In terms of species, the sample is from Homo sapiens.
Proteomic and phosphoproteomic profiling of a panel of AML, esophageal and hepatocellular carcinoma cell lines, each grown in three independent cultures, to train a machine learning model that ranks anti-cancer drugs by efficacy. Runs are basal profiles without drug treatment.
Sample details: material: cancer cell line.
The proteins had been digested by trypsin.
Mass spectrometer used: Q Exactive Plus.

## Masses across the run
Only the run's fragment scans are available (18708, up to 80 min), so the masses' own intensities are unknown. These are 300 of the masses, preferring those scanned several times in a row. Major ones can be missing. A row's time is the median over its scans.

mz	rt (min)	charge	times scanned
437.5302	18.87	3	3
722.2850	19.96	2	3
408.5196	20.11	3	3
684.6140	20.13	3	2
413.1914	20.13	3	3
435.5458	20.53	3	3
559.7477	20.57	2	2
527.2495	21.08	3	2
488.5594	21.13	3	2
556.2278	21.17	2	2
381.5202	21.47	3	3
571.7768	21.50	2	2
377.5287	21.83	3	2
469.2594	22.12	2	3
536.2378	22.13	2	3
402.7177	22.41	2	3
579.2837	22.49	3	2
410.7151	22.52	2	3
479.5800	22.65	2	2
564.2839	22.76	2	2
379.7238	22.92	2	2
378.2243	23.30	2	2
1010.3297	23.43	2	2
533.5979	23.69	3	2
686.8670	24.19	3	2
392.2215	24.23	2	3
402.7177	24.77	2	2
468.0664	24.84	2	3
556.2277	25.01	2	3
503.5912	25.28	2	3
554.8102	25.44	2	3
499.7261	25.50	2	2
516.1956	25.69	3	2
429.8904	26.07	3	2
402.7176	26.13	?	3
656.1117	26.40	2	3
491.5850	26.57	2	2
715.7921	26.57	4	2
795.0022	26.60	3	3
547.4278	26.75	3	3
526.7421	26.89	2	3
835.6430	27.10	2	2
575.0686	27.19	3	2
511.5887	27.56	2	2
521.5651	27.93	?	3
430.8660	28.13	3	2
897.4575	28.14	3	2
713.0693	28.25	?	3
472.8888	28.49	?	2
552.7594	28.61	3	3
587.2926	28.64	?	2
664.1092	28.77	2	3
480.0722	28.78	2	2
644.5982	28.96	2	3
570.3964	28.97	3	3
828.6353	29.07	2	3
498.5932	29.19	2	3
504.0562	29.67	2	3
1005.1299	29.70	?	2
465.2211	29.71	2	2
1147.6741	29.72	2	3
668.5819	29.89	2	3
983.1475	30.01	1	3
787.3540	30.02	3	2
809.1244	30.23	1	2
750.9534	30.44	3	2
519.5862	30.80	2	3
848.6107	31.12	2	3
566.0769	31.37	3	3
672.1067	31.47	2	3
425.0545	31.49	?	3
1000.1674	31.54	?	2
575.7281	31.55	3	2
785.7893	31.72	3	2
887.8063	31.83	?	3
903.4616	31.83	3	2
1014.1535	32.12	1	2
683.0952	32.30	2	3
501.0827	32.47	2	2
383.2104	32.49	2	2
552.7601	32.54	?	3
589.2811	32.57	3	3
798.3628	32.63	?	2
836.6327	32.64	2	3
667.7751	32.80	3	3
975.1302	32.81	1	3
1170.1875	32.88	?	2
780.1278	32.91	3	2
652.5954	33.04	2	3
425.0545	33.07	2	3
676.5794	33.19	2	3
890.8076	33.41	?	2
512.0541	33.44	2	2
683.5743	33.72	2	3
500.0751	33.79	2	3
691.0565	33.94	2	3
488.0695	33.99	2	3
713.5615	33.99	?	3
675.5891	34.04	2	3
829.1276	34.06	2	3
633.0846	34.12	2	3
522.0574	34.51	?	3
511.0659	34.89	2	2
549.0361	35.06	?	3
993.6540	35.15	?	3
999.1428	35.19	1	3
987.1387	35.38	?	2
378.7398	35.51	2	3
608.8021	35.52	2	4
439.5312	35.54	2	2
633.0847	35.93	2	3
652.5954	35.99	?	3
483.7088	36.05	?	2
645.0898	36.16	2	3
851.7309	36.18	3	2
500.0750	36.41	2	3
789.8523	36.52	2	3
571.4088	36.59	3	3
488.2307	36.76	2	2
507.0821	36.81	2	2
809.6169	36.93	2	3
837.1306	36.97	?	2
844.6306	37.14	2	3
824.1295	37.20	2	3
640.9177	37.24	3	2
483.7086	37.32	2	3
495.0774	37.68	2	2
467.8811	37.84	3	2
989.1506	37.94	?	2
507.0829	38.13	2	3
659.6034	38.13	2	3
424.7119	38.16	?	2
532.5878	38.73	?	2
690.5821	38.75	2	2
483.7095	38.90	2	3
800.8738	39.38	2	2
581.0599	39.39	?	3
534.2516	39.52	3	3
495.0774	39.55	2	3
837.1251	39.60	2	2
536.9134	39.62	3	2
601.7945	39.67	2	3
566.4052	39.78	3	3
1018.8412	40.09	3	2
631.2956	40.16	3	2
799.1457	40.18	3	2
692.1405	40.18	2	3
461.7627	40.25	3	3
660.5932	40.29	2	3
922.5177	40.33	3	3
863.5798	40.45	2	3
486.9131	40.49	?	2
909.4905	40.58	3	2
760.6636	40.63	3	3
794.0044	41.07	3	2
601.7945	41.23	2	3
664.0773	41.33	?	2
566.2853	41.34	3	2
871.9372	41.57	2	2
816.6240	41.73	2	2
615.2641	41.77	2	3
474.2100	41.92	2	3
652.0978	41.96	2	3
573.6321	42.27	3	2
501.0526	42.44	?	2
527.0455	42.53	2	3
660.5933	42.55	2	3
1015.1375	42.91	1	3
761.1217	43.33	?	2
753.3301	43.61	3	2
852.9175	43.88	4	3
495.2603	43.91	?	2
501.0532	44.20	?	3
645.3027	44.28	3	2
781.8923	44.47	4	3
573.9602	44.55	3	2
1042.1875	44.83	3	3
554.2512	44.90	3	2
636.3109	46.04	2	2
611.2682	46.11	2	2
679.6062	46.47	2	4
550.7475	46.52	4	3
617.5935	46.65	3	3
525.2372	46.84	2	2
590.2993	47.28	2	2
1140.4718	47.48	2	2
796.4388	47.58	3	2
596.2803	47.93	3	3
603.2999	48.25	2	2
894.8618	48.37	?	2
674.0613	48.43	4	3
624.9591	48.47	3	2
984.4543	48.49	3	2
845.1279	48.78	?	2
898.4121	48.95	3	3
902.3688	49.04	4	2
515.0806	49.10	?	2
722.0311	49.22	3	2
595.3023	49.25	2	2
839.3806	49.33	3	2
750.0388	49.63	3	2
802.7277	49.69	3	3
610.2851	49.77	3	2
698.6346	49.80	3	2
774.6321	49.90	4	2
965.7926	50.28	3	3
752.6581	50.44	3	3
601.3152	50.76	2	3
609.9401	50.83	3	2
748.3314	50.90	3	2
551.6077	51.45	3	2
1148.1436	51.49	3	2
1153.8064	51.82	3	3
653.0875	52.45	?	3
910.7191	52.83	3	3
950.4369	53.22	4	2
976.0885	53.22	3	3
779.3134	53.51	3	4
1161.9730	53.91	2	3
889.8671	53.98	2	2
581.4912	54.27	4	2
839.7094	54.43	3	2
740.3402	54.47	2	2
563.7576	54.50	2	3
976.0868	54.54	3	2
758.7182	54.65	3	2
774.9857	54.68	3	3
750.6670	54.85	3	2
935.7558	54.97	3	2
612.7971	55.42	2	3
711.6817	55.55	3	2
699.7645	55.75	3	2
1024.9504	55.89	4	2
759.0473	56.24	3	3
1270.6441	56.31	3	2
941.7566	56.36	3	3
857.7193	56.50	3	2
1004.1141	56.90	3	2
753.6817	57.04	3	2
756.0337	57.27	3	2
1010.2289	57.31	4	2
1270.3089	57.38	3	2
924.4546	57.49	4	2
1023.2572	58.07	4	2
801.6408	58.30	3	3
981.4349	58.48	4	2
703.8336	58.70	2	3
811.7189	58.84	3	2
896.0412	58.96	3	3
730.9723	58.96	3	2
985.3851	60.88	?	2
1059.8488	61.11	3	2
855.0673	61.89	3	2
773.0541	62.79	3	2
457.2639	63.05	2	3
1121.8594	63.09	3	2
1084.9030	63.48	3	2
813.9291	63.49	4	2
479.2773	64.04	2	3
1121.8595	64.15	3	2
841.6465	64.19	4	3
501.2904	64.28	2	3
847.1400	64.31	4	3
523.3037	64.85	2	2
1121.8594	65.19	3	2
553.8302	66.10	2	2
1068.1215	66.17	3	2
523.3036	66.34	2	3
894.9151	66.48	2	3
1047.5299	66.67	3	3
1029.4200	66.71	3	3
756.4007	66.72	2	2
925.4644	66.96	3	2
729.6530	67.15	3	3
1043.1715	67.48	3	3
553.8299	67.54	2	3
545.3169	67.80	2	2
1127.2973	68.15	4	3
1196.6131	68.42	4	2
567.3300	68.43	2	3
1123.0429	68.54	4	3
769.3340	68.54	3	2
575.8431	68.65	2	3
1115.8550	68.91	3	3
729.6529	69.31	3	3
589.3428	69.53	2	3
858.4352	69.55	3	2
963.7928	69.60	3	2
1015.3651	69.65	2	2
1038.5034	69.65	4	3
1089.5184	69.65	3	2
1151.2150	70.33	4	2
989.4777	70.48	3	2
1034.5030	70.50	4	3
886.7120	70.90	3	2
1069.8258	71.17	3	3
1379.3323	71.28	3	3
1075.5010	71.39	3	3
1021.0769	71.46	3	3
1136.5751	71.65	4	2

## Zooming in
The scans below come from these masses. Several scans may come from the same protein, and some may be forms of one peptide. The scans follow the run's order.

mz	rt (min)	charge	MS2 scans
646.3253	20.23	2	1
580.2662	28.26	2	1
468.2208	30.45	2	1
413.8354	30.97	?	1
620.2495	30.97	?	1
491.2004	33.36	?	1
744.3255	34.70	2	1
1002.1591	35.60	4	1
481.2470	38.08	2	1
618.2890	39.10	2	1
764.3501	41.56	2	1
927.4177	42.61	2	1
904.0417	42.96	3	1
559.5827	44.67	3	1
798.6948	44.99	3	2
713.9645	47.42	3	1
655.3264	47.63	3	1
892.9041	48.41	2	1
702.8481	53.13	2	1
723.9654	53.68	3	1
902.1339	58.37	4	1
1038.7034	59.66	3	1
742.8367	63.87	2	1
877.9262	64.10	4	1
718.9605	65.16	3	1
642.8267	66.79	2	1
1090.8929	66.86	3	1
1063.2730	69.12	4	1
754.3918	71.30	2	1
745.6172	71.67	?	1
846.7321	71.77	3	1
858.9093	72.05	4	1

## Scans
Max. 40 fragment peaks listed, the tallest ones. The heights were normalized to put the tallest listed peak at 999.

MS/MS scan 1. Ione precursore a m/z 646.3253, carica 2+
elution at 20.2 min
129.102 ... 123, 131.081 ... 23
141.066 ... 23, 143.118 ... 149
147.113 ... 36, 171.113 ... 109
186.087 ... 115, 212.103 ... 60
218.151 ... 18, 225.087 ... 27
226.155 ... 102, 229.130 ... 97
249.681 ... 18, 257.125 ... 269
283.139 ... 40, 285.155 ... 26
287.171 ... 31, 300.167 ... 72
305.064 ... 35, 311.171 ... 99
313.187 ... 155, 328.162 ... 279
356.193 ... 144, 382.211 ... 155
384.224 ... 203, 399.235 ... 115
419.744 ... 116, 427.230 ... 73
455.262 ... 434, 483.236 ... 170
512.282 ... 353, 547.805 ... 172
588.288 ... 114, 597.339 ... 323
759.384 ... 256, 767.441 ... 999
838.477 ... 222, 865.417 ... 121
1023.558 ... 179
Identified fragments:
147.113: y(1) +K
218.151: y(2) +A
865.417: y(8)
171.113: b(2) +VA
285.155: b(4) +GG
356.193: b(5) +A
427.230: b(6) +A
129.102: y(1)-H2O
287.171: y(3)-H3PO4
455.262: y(5)-H3PO4
767.441: y(8)-H3PO4
384.224: y(8)-H3PO4^2+
838.477: y(9)-H3PO4
419.744: y(9)-H3PO4^2+
1023.558: y(12)-H3PO4
512.282: y(12)-H3PO4^2+
547.805: y(13)-H3PO4^2+
143.118: a(2)
399.235: a(6)
597.339: prec-H3PO4^2+
186.087: internal AGG
226.155: internal KP
257.125: internal AGGA
313.187: internal PSK
Top candidate: VAGGAAPSKPAS[+79.9663]AK
ID confidence: 98%
Source protein: Nucleolar and coiled-body phosphoprotein 1 (NOLC1, Q14978)

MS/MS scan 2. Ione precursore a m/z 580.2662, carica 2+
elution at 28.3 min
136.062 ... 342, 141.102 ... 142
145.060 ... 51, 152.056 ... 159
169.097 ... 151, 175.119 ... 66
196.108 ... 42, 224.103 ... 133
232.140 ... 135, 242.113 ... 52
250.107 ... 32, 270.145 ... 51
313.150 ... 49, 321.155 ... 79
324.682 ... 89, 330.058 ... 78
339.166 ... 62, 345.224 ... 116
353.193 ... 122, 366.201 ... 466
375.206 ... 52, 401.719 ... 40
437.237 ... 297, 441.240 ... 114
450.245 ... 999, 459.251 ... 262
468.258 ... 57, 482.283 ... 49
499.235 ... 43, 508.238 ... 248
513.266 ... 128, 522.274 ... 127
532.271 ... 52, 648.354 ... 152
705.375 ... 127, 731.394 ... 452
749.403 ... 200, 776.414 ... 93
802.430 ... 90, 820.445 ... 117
Identified fragments:
175.119: y(1) +R
232.140: y(2) +G
345.224: y(3) +L
482.283: y(4) +H
508.238: y(9)^2+
145.060: b(2) +GS
242.113: b(3) +P
313.150: b(4) +A
648.354: y(6)-H3PO4
324.682: y(6)-H3PO4^2+
749.403: y(7)-H3PO4
375.206: y(7)-H3PO4^2+
820.445: y(8)-H3PO4
459.251: y(9)-H3PO4^2+
499.235: y(9)-H2O^2+
224.103: b(3)-H2O
270.145: internal PAT
Top candidate: GSPATS[+79.9663]PHLGR
ID confidence: 99%
Source protein: Ras and Rab interactor 1 (RIN1, Q13671)

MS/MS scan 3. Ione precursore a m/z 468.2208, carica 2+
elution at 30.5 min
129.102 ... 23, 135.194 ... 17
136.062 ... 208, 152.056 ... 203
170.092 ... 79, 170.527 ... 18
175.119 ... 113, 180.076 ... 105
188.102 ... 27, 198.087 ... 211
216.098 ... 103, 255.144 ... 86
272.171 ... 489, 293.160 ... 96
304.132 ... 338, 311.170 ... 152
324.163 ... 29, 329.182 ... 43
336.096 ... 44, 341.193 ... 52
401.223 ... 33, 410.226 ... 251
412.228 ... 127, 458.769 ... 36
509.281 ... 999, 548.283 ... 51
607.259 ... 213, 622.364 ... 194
Identified fragments:
175.119: y(1) +R
272.171: y(2) +P
607.259: y(5) +PAS[+79.9663]
304.132: y(5)^2+
216.098: b(2) +QS
329.182: b(3) +L
255.144: y(2)-NH3
341.193: y(3)-H3PO4
412.228: y(4)-H3PO4
509.281: y(5)-H3PO4
622.364: y(6)-H3PO4
198.087: b(2)-H2O
311.170: b(3)-H2O
188.102: a(2)
336.096: internal PAS[+79.9663]
Top candidate: QSLPAS[+79.9663]PR
ID confidence: 99%
Source protein: MAP7 domain-containing protein 1 (MAP7D1, Q3KQU3)

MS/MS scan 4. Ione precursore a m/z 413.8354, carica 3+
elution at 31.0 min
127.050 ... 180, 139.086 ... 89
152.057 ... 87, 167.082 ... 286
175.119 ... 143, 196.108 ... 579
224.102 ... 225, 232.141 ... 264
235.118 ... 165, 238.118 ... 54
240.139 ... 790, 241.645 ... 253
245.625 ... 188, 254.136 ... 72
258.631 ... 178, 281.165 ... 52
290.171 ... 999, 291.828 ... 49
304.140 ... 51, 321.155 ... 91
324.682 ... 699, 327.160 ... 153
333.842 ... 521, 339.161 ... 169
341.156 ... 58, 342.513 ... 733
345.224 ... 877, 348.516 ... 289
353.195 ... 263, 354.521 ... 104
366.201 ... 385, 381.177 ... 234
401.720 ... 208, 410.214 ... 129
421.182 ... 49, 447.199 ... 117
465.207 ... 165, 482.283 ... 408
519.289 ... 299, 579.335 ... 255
Compared with scan 2, this peptide measures about 79.97 Da heavier. Recurring here: that scan's y(1), y(2), y(3) and y(4).
Identified fragments:
175.119: y(1) +R
232.141: y(2) +G
345.224: y(3) +L
482.283: y(4) +H
241.645: y(4)^2+
579.335: y(5) +P
290.171: y(5)^2+
339.161: y(9)^3+
324.682: y(6)-H3PO4^2+
127.050: b(2)-H3PO4
224.102: b(3)-H3PO4
381.177: prec-H3PO4^3+
235.118: internal PH
Top candidate: GS[+79.9663]PATS[+79.9663]PHLGR
ID confidence: 90%
Runners-up: GS[+79.9663]PAT[+79.9663]SPHLGR - 5%
Localization is not certain.
Source protein: Ras and Rab interactor 1 (RIN1, Q13671)

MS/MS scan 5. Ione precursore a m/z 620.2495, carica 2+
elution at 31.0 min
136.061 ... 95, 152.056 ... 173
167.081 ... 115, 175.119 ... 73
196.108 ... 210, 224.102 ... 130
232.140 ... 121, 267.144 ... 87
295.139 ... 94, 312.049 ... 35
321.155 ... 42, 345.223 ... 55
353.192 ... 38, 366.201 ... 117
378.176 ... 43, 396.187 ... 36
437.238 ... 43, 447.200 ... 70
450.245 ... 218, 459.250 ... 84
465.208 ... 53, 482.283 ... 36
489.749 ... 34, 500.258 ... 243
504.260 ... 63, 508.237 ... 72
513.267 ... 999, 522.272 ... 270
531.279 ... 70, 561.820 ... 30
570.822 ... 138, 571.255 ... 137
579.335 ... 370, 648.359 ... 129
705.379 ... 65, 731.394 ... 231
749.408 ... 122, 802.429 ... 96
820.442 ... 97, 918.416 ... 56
Same neutral mass as scan 4, at another charge and at about the same time. Shared peaks include that scan's y(1), y(2), y(3), y(4) and y(5).
Identified fragments:
175.119: y(1) +R
232.140: y(2) +G
345.223: y(3) +L
482.283: y(4) +H
579.335: y(5) +P
918.416: y(8) +ATS[+79.9663]
508.237: y(9)^2+ +P
648.359: y(6)-H3PO4
749.408: y(7)-H3PO4
820.442: y(8)-H3PO4
459.250: y(9)-H3PO4^2+
224.102: b(3)-H3PO4
295.139: b(4)-H3PO4
396.187: b(5)-H3PO4
571.255: prec-H3PO4^2+
Top candidate: GS[+79.9663]PATS[+79.9663]PHLGR
ID confidence: 99%
Source protein: Ras and Rab interactor 1 (RIN1, Q13671)

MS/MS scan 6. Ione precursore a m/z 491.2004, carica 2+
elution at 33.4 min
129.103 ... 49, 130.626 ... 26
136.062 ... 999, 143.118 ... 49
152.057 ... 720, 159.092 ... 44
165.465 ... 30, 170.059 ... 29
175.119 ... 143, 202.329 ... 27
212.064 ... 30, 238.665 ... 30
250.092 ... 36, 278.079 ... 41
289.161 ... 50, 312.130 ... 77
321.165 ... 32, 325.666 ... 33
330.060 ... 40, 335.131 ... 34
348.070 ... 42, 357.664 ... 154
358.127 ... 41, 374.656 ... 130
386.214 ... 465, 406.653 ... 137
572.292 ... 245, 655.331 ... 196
Identified fragments:
175.119: y(1) +R
289.161: y(2) +N
386.214: y(3) +P
572.292: y(4) +W
655.331: y(5)-H3PO4
212.064: b(2)-NH3
312.130: b(3)-H3PO4
159.092: imm. W
Top candidate: NNT[+79.9663]WPNR
ID confidence: 99%
Source protein: Granule associated Rac and RHOG effector protein 1 (GARRE1, O15063)

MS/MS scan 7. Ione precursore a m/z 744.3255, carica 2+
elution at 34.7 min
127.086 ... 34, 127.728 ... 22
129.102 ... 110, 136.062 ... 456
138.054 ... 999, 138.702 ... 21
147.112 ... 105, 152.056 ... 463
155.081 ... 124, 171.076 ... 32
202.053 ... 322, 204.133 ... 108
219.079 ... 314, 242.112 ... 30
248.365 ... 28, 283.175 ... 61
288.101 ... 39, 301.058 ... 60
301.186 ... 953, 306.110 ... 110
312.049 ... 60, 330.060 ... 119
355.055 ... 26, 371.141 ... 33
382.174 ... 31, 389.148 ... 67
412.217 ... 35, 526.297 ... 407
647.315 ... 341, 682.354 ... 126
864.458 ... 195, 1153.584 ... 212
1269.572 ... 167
Identified fragments:
147.112: y(1) +K
204.133: y(2) +G
301.186: y(3) +P
526.297: y(5) +PQ
1269.572: y(12)
219.079: b(2) +AM[+15.9949]
306.110: b(3) +S
129.102: y(1)-H2O
283.175: y(3)-H2O
412.217: y(4)-NH3
682.354: y(7)-H3PO4
155.081: b(2)-CH4SO
242.112: b(3)-CH4SO
288.101: b(3)-H2O
389.148: b(4)-H2O
Top candidate: AM[+15.9949]STTSISS[+79.9663]PQPGK
ID confidence: 60%
Runners-up: AM[+15.9949]STTSIS[+79.9663]SPQPGK - 30%
Localization is not certain.
Source protein: Drebrin-like protein (DBNL, Q9UJU6)

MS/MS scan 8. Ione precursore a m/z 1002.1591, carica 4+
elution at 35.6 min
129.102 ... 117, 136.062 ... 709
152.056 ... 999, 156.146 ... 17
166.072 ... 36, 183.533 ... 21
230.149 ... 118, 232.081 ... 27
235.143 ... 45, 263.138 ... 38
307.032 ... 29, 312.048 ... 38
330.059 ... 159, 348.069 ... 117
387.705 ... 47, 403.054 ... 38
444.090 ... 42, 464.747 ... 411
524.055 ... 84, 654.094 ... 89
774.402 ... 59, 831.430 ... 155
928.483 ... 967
Identified fragments:
774.402: y(8)
387.705: y(8)^2+
831.430: y(9) +G
928.483: y(10) +P
464.747: y(10)^2+
263.138: b(2) +YV
235.143: a(2)
Top candidate: YVTKPNS[+79.9663]DDEDDGDEKEDDEEDKDDVPGPSTGGSLR
ID confidence: 35%
Runners-up: YVT[+79.9663]KPNSDDEDDGDEKEDDEEDKDDVPGPSTGGSLR - 20%; anything else - 45%
Localization is not certain.
Source protein: Ubiquitin carboxyl-terminal hydrolase 11 (USP11, P51784), if the peptide is right

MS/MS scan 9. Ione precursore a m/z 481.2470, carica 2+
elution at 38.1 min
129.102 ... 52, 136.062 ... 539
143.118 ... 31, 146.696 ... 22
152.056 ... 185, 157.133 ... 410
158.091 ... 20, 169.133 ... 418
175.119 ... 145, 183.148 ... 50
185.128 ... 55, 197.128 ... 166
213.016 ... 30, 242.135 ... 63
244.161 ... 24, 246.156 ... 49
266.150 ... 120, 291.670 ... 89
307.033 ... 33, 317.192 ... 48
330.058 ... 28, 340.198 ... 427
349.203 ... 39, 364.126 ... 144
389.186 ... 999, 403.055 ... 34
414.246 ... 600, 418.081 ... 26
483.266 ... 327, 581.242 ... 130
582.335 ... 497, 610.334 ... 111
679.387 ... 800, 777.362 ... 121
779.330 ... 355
Identified fragments:
175.119: y(1) +R
246.156: y(2) +A
317.192: y(3) +A
414.246: y(4) +P
581.242: y(5) +S[+79.9663]
777.362: y(7) +PV
389.186: y(7)^2+
185.128: b(2) +AL
158.091: y(1)-NH3
483.266: y(5)-H3PO4
242.135: y(5)-H3PO4^2+
582.335: y(6)-H3PO4
291.670: y(6)-H3PO4^2+
679.387: y(7)-H3PO4
340.198: y(7)-H3PO4^2+
157.133: a(2)
169.133: internal PV-CO
197.128: internal PV
364.126: internal PVS[+79.9663]
Top candidate: ALPVS[+79.9663]PAAR
ID confidence: 99%
Source protein: Kanadaptin (SLC4A1AP, Q9BWU0)

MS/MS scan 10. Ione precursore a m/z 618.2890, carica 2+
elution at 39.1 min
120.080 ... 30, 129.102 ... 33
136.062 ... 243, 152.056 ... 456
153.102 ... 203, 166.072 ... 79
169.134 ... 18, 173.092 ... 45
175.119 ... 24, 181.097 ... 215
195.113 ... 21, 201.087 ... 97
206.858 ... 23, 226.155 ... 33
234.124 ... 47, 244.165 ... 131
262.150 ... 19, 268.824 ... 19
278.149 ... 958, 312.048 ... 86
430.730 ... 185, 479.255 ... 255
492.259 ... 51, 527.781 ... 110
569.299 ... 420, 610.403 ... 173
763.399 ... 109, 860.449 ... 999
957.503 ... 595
Identified fragments:
244.165: y(2) +PK
763.399: y(7)
860.449: y(8) +P
430.730: y(8)^2+
957.503: y(9) +P
479.255: y(9)^2+
527.781: y(10)^2+ +P
129.102: y(1)-H2O
226.155: y(2)-H2O
181.097: b(2)-H3PO4
278.149: b(3)-H3PO4
569.299: prec-H3PO4^2+
195.113: internal PP
120.080: imm. F
Top candidate: T[+79.9663]PPPPSSTFPK
ID confidence: 99%
Source protein: Pleckstrin homology-like domain family B member 2 (PHLDB2, Q86SQ0)

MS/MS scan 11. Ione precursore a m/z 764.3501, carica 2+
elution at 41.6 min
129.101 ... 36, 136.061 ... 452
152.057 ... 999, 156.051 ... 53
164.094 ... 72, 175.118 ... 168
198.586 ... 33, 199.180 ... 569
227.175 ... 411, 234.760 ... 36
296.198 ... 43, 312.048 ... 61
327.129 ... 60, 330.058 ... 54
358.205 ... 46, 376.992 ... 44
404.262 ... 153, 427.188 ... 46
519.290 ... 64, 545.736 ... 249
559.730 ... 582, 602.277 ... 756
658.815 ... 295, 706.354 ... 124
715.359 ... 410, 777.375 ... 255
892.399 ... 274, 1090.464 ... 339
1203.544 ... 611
Identified fragments:
175.118: y(1) +R
404.262: y(3) +TK
519.290: y(4) +D
777.375: y(6) +EE
892.399: y(7) +D
227.175: b(2) +LL
1090.464: y(9)-H3PO4
545.736: y(9)-H3PO4^2+
1203.544: y(10)-H3PO4
602.277: y(10)-H3PO4^2+
658.815: y(11)-H3PO4^2+
199.180: a(2)
715.359: prec-H3PO4^2+
Top candidate: LLLS[+79.9663]EDEEDTKR
ID confidence: 99%
Source protein: Eukaryotic translation initiation factor 3 subunit C-like protein (EIF3CL, B5ME19) (or a close relative)

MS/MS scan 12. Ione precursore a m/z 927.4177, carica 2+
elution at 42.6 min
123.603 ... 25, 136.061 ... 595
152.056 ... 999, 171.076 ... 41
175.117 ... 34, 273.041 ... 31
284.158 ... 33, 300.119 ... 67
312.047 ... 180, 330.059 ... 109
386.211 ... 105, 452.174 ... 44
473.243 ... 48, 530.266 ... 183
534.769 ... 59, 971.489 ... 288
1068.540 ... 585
Identified fragments:
175.117: y(1) +R
386.211: y(3) +PN
473.243: y(4) +S
530.266: y(5) +G
971.489: y(10)
1068.540: y(11) +P
534.769: y(11)^2+
171.076: b(2)-H2O
300.119: b(3)-H2O
Top candidate: TSETSIS[+79.9663]PPGSSIGSPNR
ID confidence: 50%
Runners-up: TS[+79.9663]ETSISPPGSSIGSPNR - 20%; TSETS[+79.9663]ISPPGSSIGSPNR - 10%; T[+79.9663]SETSISPPGSSIGSPNR - 10%; anything else - 10%
Localization is not certain.
Source protein: Actin-binding LIM protein 3 (ABLIM3, O94929)

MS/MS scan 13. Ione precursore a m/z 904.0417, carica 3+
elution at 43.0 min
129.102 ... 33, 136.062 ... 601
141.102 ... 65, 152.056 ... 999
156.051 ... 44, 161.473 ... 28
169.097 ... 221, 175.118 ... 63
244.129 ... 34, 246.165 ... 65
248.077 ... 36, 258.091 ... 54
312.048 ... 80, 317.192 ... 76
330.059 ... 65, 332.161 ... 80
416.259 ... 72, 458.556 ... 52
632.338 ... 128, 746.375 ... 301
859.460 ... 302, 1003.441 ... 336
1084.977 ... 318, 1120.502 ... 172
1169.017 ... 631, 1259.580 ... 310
Identified fragments:
175.118: y(1) +R
317.192: y(3) +AA
416.259: y(4) +V
632.338: y(6) +SE
746.375: y(7) +N
859.460: y(8) +L
1259.580: y(12)-H3PO4
1003.441: y(19)-H3PO4^2+
1084.977: y(20)-H3PO4^2+
1120.502: y(21)-H3PO4^2+
1169.017: y(22)-H3PO4^2+
258.091: b(3)-H2O
141.102: internal PA-CO
169.097: internal PA
244.129: internal DK
332.161: internal PAY
Top candidate: GSMPAYSGNNMDKSDS[+79.9663]ELNSEVAAR
ID confidence: 50%
Runners-up: GSMPAYSGNNMDKS[+79.9663]DSELNSEVAAR - 35%; anything else - 15%
Localization is not certain.
Source protein: Plasma membrane ascorbate-dependent reductase CYBRD1 (CYBRD1, Q53TN4)

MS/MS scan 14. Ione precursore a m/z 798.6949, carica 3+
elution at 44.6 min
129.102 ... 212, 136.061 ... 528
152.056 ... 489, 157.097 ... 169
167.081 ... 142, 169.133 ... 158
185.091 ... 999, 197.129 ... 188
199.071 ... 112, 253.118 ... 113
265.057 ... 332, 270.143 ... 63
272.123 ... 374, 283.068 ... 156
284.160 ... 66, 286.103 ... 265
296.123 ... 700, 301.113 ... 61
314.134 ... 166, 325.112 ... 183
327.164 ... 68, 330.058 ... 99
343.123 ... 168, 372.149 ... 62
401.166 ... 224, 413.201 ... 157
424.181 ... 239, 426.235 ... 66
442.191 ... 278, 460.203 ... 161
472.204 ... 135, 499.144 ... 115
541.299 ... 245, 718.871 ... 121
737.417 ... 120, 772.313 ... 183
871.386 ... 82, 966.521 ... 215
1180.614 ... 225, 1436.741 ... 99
Identified fragments:
283.068: y(2) +S[+79.9663]P
499.144: y(4) +SE
157.097: b(2) +VG
272.123: b(3) +D
460.203: b(5) +ST
185.091: y(2)-H3PO4
265.057: y(2)-H2O
314.134: y(3)-H3PO4
401.166: y(4)-H3PO4
472.204: y(5)-H3PO4
772.313: y(8)-H3PO4
871.386: y(9)-H3PO4
442.191: b(5)-H2O
129.102: a(2)
169.133: internal PV-CO
197.129: internal PV
284.160: internal PVS
301.113: internal DAN
372.149: internal DANA
413.201: internal PVSE
426.235: internal PVSAA
541.299: internal PVSEK
Top candidate: VGDSTPVSEKPVSAAVDANASES[+79.9663]P
ID confidence: 90%
Source protein: Golgi reassembly-stacking protein 2 (GORASP2, Q9H8Y8)

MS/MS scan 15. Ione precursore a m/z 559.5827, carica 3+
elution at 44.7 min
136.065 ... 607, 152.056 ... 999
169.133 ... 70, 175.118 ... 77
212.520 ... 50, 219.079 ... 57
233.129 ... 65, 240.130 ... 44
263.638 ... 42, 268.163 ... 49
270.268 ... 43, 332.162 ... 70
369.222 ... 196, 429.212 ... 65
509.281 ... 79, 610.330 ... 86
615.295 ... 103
Identified fragments:
175.118: y(1) +R
369.222: y(3) +PP
219.079: b(2) +M[+15.9949]A
332.162: b(3) +L
429.212: b(4) +P
509.281: y(5)-H3PO4
610.330: y(6)-H3PO4
268.163: b(3)-CH4SO
Top candidate: M[+15.9949]ALPPQEDATAS[+79.9663]PPR
ID confidence: 95%
Source protein: Serine/arginine repetitive matrix protein 2 (SRRM2, Q9UQ35)

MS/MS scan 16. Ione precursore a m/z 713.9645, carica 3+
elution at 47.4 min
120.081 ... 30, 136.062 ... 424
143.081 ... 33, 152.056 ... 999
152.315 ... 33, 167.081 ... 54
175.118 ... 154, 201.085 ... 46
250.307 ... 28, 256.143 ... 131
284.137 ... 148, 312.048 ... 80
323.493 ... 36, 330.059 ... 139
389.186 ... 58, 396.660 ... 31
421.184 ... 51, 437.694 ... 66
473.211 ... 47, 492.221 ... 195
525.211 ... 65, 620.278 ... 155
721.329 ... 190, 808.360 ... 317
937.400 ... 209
Identified fragments:
175.118: y(1) +R
421.184: y(3) +MD
492.221: y(4) +A
620.278: y(5) +Q
721.329: y(6) +T
808.360: y(7) +S
937.400: y(8) +E
143.081: b(2) +AA
Top candidate: AAPWGSNPS[+79.9663]PSAESTQAMDR
ID confidence: 65%
Runners-up: AAPWGS[+79.9663]NPSPSAESTQAMDR - 15%; AAPWGSNPSPS[+79.9663]AESTQAMDR - 10%
Localization is not certain.
Source protein: Dedicator of cytokinesis protein 7 (DOCK7, Q96N67)

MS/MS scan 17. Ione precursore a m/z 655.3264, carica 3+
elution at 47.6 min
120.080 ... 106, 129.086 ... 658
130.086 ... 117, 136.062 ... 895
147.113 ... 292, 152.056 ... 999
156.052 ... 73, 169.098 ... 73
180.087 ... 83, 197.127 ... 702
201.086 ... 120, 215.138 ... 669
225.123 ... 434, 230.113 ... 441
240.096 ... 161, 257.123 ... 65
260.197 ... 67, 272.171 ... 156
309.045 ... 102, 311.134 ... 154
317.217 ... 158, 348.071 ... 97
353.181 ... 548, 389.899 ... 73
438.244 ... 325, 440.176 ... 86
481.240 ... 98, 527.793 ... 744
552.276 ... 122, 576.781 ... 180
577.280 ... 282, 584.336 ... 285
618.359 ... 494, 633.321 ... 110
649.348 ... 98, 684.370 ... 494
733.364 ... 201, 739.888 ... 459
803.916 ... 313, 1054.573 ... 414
Identified fragments:
147.113: y(1) +K
260.197: y(2) +I
317.217: y(3) +G
618.359: y(6) +PGF
576.781: y(10)^2+
633.321: y(11)^2+ +L
733.364: y(13)^2+ +AE
130.086: y(1)-NH3
1054.573: y(10)-H3PO4
527.793: y(10)-H3PO4^2+
584.336: y(11)-H3PO4^2+
684.370: y(13)-H3PO4^2+
225.123: b(2)-H2O
353.181: b(3)-H2O
481.240: b(4)-H2O
552.276: b(5)-H2O
215.138: a(2)
201.086: internal AE
257.123: internal QQ
120.080: imm. F
Top candidate: ELQQAELPNRS[+79.9663]PGFGIK
ID confidence: 90%
Source protein: Pre-mRNA-processing factor 40 homolog B (PRPF40B, Q6NWY9)

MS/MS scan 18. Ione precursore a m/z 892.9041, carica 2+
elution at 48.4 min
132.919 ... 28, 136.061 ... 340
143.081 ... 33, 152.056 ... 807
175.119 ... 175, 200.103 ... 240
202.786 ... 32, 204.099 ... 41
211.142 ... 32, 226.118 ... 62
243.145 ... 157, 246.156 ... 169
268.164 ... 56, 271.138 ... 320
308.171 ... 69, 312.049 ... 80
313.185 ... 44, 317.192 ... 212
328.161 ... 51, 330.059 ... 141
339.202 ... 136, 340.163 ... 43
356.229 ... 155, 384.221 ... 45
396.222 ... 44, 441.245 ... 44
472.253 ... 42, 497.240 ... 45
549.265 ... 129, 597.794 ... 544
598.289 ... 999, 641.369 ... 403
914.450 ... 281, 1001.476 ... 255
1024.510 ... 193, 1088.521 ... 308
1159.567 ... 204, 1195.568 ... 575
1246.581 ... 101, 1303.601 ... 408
Identified fragments:
175.119: y(1) +R
246.156: y(2) +A
317.192: y(3) +A
641.369: y(6) +PNL
143.081: b(2) +AA
200.103: b(3) +G
271.138: b(4) +A
384.221: b(5) +L
441.245: b(6) +G
914.450: y(9)-H3PO4
1001.476: y(10)-H3PO4
1088.521: y(11)-H3PO4
1246.581: y(13)-H3PO4
1303.601: y(14)-H3PO4
243.145: a(4)
356.229: a(5)
313.185: internal AGAL
396.222: internal PNLA
Top candidate: AAGALGSASSGS[+79.9663]M[+15.9949]PNLAAR
ID confidence: 80%
Runners-up: AAGALGSASS[+79.9663]GSM[+15.9949]PNLAAR - 15%
Localization is not certain.
Source protein: FERM domain-containing protein 4A (FRMD4A, Q9P2Q2)

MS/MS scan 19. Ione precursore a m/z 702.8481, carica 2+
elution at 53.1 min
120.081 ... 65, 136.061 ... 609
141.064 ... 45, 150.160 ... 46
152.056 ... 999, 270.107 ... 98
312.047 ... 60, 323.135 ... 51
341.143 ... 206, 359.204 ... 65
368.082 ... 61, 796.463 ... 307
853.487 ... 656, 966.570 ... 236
Identified fragments:
359.204: y(3) +SPR
796.463: y(8)
853.487: y(9) +G
966.570: y(10) +L
368.082: b(3) +S[+79.9663]AE
141.064: b(2)-H3PO4
270.107: b(3)-H3PO4
341.143: b(4)-H3PO4
Top candidate: S[+79.9663]AEALGPGALVSPR
ID confidence: 90%
Source protein: Rho GTPase-activating protein 23 (ARHGAP23, Q9P227)

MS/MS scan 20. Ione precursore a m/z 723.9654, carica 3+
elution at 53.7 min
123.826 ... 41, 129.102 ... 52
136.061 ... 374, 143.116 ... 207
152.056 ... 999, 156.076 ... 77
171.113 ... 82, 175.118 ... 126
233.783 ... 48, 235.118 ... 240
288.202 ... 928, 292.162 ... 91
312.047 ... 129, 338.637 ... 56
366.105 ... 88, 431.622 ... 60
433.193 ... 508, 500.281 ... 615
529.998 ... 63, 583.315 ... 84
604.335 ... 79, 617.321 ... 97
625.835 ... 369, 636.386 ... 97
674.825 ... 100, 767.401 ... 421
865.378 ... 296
Identified fragments:
175.118: y(1) +R
288.202: y(2) +L
500.281: y(4) +PD
865.378: y(7) +PST[+79.9663]
433.193: y(7)^2+
171.113: b(2) +GL
583.315: y(5)-H3PO4
292.162: y(5)-H3PO4^2+
767.401: y(7)-H3PO4
143.116: a(2)
235.118: internal PH
366.105: internal PST[+79.9663]
Top candidate: GLPHWNS[+79.9663]QSSMPST[+79.9663]PDLR
ID confidence: 30%
Runners-up: GLPHWNSQS[+79.9663]SMPST[+79.9663]PDLR - 30%; GLPHWNSQSS[+79.9663]MPST[+79.9663]PDLR - 20%; anything else - 20%
Localization is not certain.
Source protein: FERM domain-containing protein 4A (FRMD4A, Q9P2Q2)

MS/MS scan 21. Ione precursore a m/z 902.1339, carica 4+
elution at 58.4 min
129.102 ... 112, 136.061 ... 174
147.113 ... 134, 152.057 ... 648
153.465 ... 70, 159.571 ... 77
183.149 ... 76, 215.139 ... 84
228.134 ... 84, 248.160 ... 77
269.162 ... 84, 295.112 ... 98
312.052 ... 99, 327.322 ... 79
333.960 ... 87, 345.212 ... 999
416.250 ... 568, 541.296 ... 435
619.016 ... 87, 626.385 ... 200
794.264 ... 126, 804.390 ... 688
Identified fragments:
147.113: y(1) +K
248.160: y(2) +T
345.212: y(3) +P
416.250: y(4) +A
626.385: y(6) +PI
295.112: b(2) +YM
129.102: y(1)-H2O
228.134: internal VQ
Top candidate: YMAENPTAGVVQEEEEDNLEYDS[+79.9663]DGNPIAPTK
ID confidence: 30%
Runners-up: YMAENPTAGVVQEEEEDNLEY[+79.9663]DSDGNPIAPTK - 20%; YMAENPT[+79.9663]AGVVQEEEEDNLEYDSDGNPIAPTK - 10%; anything else - 40%
Localization is not certain.
Source protein: ATP-dependent RNA helicase DDX42 (DDX42, Q86XP3), if the peptide is right

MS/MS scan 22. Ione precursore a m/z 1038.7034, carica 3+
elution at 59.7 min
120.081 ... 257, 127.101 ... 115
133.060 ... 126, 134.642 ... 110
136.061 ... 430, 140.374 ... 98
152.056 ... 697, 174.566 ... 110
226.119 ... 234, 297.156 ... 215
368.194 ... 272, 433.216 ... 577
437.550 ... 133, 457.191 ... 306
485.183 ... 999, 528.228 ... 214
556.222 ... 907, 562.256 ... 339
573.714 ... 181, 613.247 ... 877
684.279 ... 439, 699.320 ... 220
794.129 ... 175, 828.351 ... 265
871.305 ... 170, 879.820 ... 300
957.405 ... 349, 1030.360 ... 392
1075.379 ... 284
Identified fragments: -
Top candidate: unassigned

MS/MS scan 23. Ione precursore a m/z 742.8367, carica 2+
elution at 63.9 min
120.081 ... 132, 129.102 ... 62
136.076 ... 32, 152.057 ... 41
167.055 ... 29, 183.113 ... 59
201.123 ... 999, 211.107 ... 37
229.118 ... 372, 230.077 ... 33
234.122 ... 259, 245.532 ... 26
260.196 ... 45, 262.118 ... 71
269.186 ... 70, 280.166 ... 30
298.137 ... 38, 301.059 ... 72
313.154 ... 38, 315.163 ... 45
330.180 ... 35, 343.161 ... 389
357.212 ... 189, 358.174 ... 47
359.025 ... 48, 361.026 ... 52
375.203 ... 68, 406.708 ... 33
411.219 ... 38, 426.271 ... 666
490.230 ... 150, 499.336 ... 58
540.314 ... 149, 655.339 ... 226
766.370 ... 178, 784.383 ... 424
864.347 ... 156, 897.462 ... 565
Identified fragments:
260.196: y(2) +LK
229.118: b(2) +DL
343.161: b(3) +N
490.230: b(4) +F
129.102: y(1)-H2O
426.271: y(4)-H3PO4
540.314: y(5)-H3PO4
655.339: y(6)-H3PO4
784.383: y(7)-H3PO4
864.347: y(7)-H2O
897.462: y(8)-H3PO4
211.107: b(2)-H2O
201.123: a(2)
315.163: a(3)
230.077: internal DN
234.122: internal NF-CO
262.118: internal NF
375.203: internal LNF
120.081: imm. F
Top candidate: DLNFLEDNPS[+79.9663]LK
ID confidence: 99%
Source protein: Serine/threonine-protein kinase SIK2 (SIK2, Q9H0K1)

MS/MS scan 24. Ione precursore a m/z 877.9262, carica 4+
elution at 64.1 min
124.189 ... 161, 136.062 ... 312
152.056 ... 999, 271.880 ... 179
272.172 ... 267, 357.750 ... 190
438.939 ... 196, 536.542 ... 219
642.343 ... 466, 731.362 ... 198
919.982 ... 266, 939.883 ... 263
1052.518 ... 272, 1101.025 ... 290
Identified fragments:
642.343: y(6)
1052.518: y(20)^2+
1101.025: y(21)^2+ +P
Top candidate: GAGPQLLEELDNAPGS[+79.9663]DAAELELAPARTPPDSVK
ID confidence: 40%
Runners-up: GAGPQLLEELDNAPGSDAAELELAPART[+79.9663]PPDSVK - 15%; anything else - 45%
Localization is not certain.
Source protein: Zinc finger HIT domain-containing protein 2 (ZNHIT2, Q9UHR6), if the peptide is right

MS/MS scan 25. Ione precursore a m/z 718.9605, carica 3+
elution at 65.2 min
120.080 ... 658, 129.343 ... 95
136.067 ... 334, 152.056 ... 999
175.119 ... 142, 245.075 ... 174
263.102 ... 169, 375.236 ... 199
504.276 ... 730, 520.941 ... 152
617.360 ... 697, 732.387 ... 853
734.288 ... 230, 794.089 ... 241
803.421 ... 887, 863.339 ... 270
Identified fragments:
175.119: y(1) +R
375.236: y(3) +SL
504.276: y(4) +E
617.360: y(5) +L
732.387: y(6) +D
803.421: y(7) +A
734.288: b(7)-H3PO4
863.339: b(8)-H3PO4
245.075: internal DE
263.102: internal FD
120.080: imm. F
Top candidate: NFS[+79.9663]C[+57.0215]GSVEFDEADLESLR
ID confidence: 45%
Runners-up: NFSC[+57.0215]GS[+79.9663]VEFDEADLESLR - 45%
Localization is not certain.
Source protein: Pleckstrin homology-like domain family B member 2 (PHLDB2, Q86SQ0)

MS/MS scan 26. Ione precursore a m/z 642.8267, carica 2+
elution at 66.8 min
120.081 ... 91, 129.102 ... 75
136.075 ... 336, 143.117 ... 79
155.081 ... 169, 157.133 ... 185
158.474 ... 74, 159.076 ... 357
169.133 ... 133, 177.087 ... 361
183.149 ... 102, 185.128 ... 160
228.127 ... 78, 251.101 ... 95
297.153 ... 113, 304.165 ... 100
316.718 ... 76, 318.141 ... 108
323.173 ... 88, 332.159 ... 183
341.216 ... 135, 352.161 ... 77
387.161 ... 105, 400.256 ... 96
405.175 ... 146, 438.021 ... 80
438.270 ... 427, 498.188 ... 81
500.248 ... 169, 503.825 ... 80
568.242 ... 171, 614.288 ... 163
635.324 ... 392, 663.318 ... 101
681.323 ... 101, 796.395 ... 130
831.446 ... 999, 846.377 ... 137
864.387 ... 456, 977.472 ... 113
Identified fragments: -
Top candidate: unidentified

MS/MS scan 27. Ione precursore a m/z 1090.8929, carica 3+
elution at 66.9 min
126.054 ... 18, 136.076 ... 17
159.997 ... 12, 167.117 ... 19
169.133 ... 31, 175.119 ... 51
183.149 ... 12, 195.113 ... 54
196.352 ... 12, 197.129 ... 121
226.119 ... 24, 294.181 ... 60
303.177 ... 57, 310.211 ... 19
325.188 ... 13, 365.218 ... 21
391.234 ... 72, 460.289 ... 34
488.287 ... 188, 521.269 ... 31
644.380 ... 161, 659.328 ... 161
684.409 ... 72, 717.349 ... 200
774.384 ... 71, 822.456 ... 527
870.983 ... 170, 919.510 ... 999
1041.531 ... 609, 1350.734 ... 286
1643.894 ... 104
Identified fragments:
175.119: y(1) +R
717.349: y(6)
1041.531: y(10)
521.269: y(10)^2+
1350.734: y(13) +PVL
1643.894: y(16) +PPV
822.456: y(16)^2+
870.983: y(17)^2+ +P
919.510: y(18)^2+ +P
167.117: internal PP-CO
169.133: internal VP-CO
195.113: internal PP
197.129: internal VP
226.119: internal PGA
294.181: internal VPP
310.211: internal PVL
325.188: internal PGAV
365.218: internal PPAV
391.234: internal VPPP
488.287: internal PPPPV
Top candidate: VSTETSSPLS[+79.9663]PPAVPPPPVPVLPGAVPSQTER
ID confidence: 25%
Runners-up: VSTETSS[+79.9663]PLSPPAVPPPPVPVLPGAVPSQTER - 20%; VS[+79.9663]TETSSPLSPPAVPPPPVPVLPGAVPSQTER - 5%; VSTETS[+79.9663]SPLSPPAVPPPPVPVLPGAVPSQTER - 5%; anything else - 45%
Localization is not certain.
Source protein: Ras and Rab interactor 1 (RIN1, Q13671), if the peptide is right

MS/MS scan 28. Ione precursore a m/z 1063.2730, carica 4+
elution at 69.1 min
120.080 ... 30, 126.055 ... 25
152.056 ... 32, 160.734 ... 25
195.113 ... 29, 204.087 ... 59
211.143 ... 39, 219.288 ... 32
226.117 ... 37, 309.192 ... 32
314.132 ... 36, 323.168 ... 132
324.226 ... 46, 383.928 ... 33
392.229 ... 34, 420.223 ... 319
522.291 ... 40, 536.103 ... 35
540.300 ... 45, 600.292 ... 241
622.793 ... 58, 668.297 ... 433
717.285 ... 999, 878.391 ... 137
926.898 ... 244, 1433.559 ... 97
Identified fragments:
600.292: y(5)
1433.559: y(12)
717.285: y(12)^2+
926.898: y(16)^2+
314.132: b(3) +DTP
540.300: b(5) +IL
668.297: y(12)-H3PO4^2+
522.291: b(5)-H2O
195.113: internal PP
211.143: internal PI
226.117: internal PQ
323.168: internal PPQ
324.226: internal PIL
420.223: internal PPPQ
Top candidate: DTPILLEAPTGLAEGSSLHTPLALPPPQPPQPSC[+57.0215]S[+79.9663]PC[+57.0215]APR
ID confidence: 50%
Runners-up: DTPILLEAPTGLAEGSSLHTPLALPPPQPPQPS[+79.9663]C[+57.0215]SPC[+57.0215]APR - 5%; anything else - 45%
Localization is not certain.
Source protein: Sp110 nuclear body protein (SP110, Q9HB58), if the peptide is right

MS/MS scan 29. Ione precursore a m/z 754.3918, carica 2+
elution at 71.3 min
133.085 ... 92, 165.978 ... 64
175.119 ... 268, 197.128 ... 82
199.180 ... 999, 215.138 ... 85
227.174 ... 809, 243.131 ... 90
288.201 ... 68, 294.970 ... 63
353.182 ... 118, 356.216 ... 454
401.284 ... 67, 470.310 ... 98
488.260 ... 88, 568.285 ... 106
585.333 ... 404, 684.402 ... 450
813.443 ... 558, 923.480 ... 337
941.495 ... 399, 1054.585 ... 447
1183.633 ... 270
Identified fragments:
175.119: y(1) +R
288.201: y(2) +L
401.284: y(3) +L
568.285: y(4) +S[+79.9663]
227.174: b(2) +LL
356.216: b(3) +E
470.310: y(4)-H3PO4
585.333: y(5)-H3PO4
684.402: y(6)-H3PO4
813.443: y(7)-H3PO4
941.495: y(8)-H3PO4
1054.585: y(9)-H3PO4
1183.633: y(10)-H3PO4
199.180: a(2)
215.138: internal LE-CO
243.131: internal LE
Top candidate: LLELQEVDS[+79.9663]LLR
ID confidence: 99%
Source protein: Integrin beta-4 (ITGB4, P16144)

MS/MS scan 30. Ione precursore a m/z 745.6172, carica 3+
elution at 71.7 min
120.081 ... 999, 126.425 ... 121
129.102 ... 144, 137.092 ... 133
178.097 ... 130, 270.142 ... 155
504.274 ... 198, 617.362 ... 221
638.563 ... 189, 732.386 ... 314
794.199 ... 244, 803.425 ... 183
Identified fragments:
504.274: y(4)
617.362: y(5) +L
732.386: y(6) +D
803.425: y(7) +A
120.081: imm. F
Top candidate: NFS[+79.9663]C[+57.0215]GS[+79.9663]VEFDEADLESLR
ID confidence: 60%
Runners-up: anything else - 40%
Source protein: Pleckstrin homology-like domain family B member 2 (PHLDB2, Q86SQ0), if the peptide is right

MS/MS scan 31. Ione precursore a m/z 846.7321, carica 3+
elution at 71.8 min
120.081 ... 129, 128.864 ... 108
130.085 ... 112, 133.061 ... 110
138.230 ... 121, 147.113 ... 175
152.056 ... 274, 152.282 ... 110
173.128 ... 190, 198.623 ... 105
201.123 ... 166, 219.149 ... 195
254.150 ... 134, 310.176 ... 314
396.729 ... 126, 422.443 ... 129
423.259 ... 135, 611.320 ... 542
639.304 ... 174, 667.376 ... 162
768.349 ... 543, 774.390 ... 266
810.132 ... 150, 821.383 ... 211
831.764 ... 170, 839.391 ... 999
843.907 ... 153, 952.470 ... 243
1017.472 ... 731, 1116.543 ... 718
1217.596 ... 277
Identified fragments:
147.113: y(1) +K
310.176: y(2) +Y
423.259: y(3) +L
611.320: y(5) +GM
774.390: y(6) +Y
1017.472: y(8) +DQ
1116.543: y(9) +V
1217.596: y(10) +T
130.085: y(1)-NH3
639.304: b(8)-H3PO4
768.349: b(9)-H3PO4
839.391: b(10)-H3PO4
952.470: b(11)-H3PO4
173.128: internal TV-CO
201.123: internal TV
Top candidate: VS[+79.9663]LGGDGAEAITGLTVDQYGMLYK
ID confidence: 98%
Source protein: Ataxin-1-like (ATXN1L, P0C7T5)

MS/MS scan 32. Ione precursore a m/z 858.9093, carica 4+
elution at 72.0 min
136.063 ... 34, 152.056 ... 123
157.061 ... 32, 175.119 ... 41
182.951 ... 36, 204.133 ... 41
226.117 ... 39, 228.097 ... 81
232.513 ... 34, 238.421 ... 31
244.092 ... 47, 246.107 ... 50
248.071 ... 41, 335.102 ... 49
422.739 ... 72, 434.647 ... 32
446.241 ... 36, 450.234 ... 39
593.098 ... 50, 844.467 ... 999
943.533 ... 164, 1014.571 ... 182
Identified fragments:
175.119: y(1) +R
844.467: y(8)
422.739: y(8)^2+
943.533: y(9) +V
1014.571: y(10) +A
248.071: b(2) +SC[+57.0215]
335.102: b(3) +S
226.117: internal PQ
Top candidate: SC[+57.0215]SPS[+79.9663]PVSPQVQPQAADTISDSVAVPASLLGMR
ID confidence: 25%
Runners-up: SC[+57.0215]SPSPVS[+79.9663]PQVQPQAADTISDSVAVPASLLGMR - 20%; anything else - 55%
Localization is not certain.
Source protein: Anillin (ANLN, Q9NQW6), if the peptide is right

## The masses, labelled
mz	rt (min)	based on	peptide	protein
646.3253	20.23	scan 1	VAGGAAPSKPAS[+79.9663]AK	NOLC1
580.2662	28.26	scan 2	GSPATS[+79.9663]PHLGR	RIN1
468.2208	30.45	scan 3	QSLPAS[+79.9663]PR	MAP7D1
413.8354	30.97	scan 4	GS[+79.9663]PATS[+79.9663]PHLGR (site uncertain)	RIN1
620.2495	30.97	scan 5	GS[+79.9663]PATS[+79.9663]PHLGR	RIN1
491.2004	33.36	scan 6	NNT[+79.9663]WPNR	GARRE1
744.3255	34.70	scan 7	AM[+15.9949]STTSISS[+79.9663]PQPGK (site uncertain)	DBNL
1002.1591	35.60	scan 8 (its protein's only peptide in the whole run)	YVTKPNS[+79.9663]DDEDDGDEKEDDEEDKDDVPGPSTGGSLR (only a guess)	USP11, if the peptide is right (rests on one peptide)
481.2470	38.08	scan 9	ALPVS[+79.9663]PAAR	SLC4A1AP
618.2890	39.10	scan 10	T[+79.9663]PPPPSSTFPK	PHLDB2
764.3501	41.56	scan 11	LLLS[+79.9663]EDEEDTKR	EIF3CL (or a close relative)
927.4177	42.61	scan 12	TSETSIS[+79.9663]PPGSSIGSPNR (site uncertain)	ABLIM3
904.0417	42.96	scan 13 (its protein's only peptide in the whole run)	GSMPAYSGNNMDKSDS[+79.9663]ELNSEVAAR (site uncertain)	CYBRD1 (rests on one peptide)
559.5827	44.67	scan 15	M[+15.9949]ALPPQEDATAS[+79.9663]PPR	SRRM2
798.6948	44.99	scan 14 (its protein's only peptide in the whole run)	VGDSTPVSEKPVSAAVDANASES[+79.9663]P	GORASP2 (rests on one peptide)
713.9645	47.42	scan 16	AAPWGSNPS[+79.9663]PSAESTQAMDR (site uncertain)	DOCK7
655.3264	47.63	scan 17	ELQQAELPNRS[+79.9663]PGFGIK	PRPF40B
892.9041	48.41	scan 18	AAGALGSASSGS[+79.9663]M[+15.9949]PNLAAR (site uncertain)	FRMD4A
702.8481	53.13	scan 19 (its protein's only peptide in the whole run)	S[+79.9663]AEALGPGALVSPR	ARHGAP23 (rests on one peptide)
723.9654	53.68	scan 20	GLPHWNS[+79.9663]QSSMPST[+79.9663]PDLR (site uncertain)	FRMD4A
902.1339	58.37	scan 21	YMAENPTAGVVQEEEEDNLEYDS[+79.9663]DGNPIAPTK (only a guess)	DDX42, if the peptide is right
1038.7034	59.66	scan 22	not assigned	-
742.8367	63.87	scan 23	DLNFLEDNPS[+79.9663]LK	SIK2
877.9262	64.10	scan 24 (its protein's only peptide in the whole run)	GAGPQLLEELDNAPGS[+79.9663]DAAELELAPARTPPDSVK (only a guess)	ZNHIT2, if the peptide is right (rests on one peptide)
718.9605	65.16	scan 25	NFS[+79.9663]C[+57.0215]GSVEFDEADLESLR (site uncertain)	PHLDB2
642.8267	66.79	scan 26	not assigned	-
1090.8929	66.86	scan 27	VSTETSSPLS[+79.9663]PPAVPPPPVPVLPGAVPSQTER (only a guess)	RIN1, if the peptide is right
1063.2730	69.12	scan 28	DTPILLEAPTGLAEGSSLHTPLALPPPQPPQPSC[+57.0215]S[+79.9663]PC[+57.0215]APR (uncertain)	SP110, if the peptide is right
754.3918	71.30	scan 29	LLELQEVDS[+79.9663]LLR	ITGB4
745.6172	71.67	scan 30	NFS[+79.9663]C[+57.0215]GS[+79.9663]VEFDEADLESLR (uncertain)	PHLDB2, if the peptide is right
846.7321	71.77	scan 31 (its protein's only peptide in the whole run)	VS[+79.9663]LGGDGAEAITGLTVDQYGMLYK	ATXN1L (rests on one peptide)
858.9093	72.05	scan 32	SC[+57.0215]SPS[+79.9663]PVSPQVQPQAADTISDSVAVPASLLGMR (only a guess)	ANLN, if the peptide is right

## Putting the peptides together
- Scans 10 and 25: 2 peptides of Pleckstrin homology-like domain family B member 2 (PHLDB2, Q86SQ0). These scans cover residues 382-399 and 550-560 of its 1253 residues. Scan 30 may belong here too.
- Scans 18 and 20: 2 peptides of FERM domain-containing protein 4A (FRMD4A, Q9P2Q2). These scans cover residues 661-678 and 789-807 of its 1039 residues.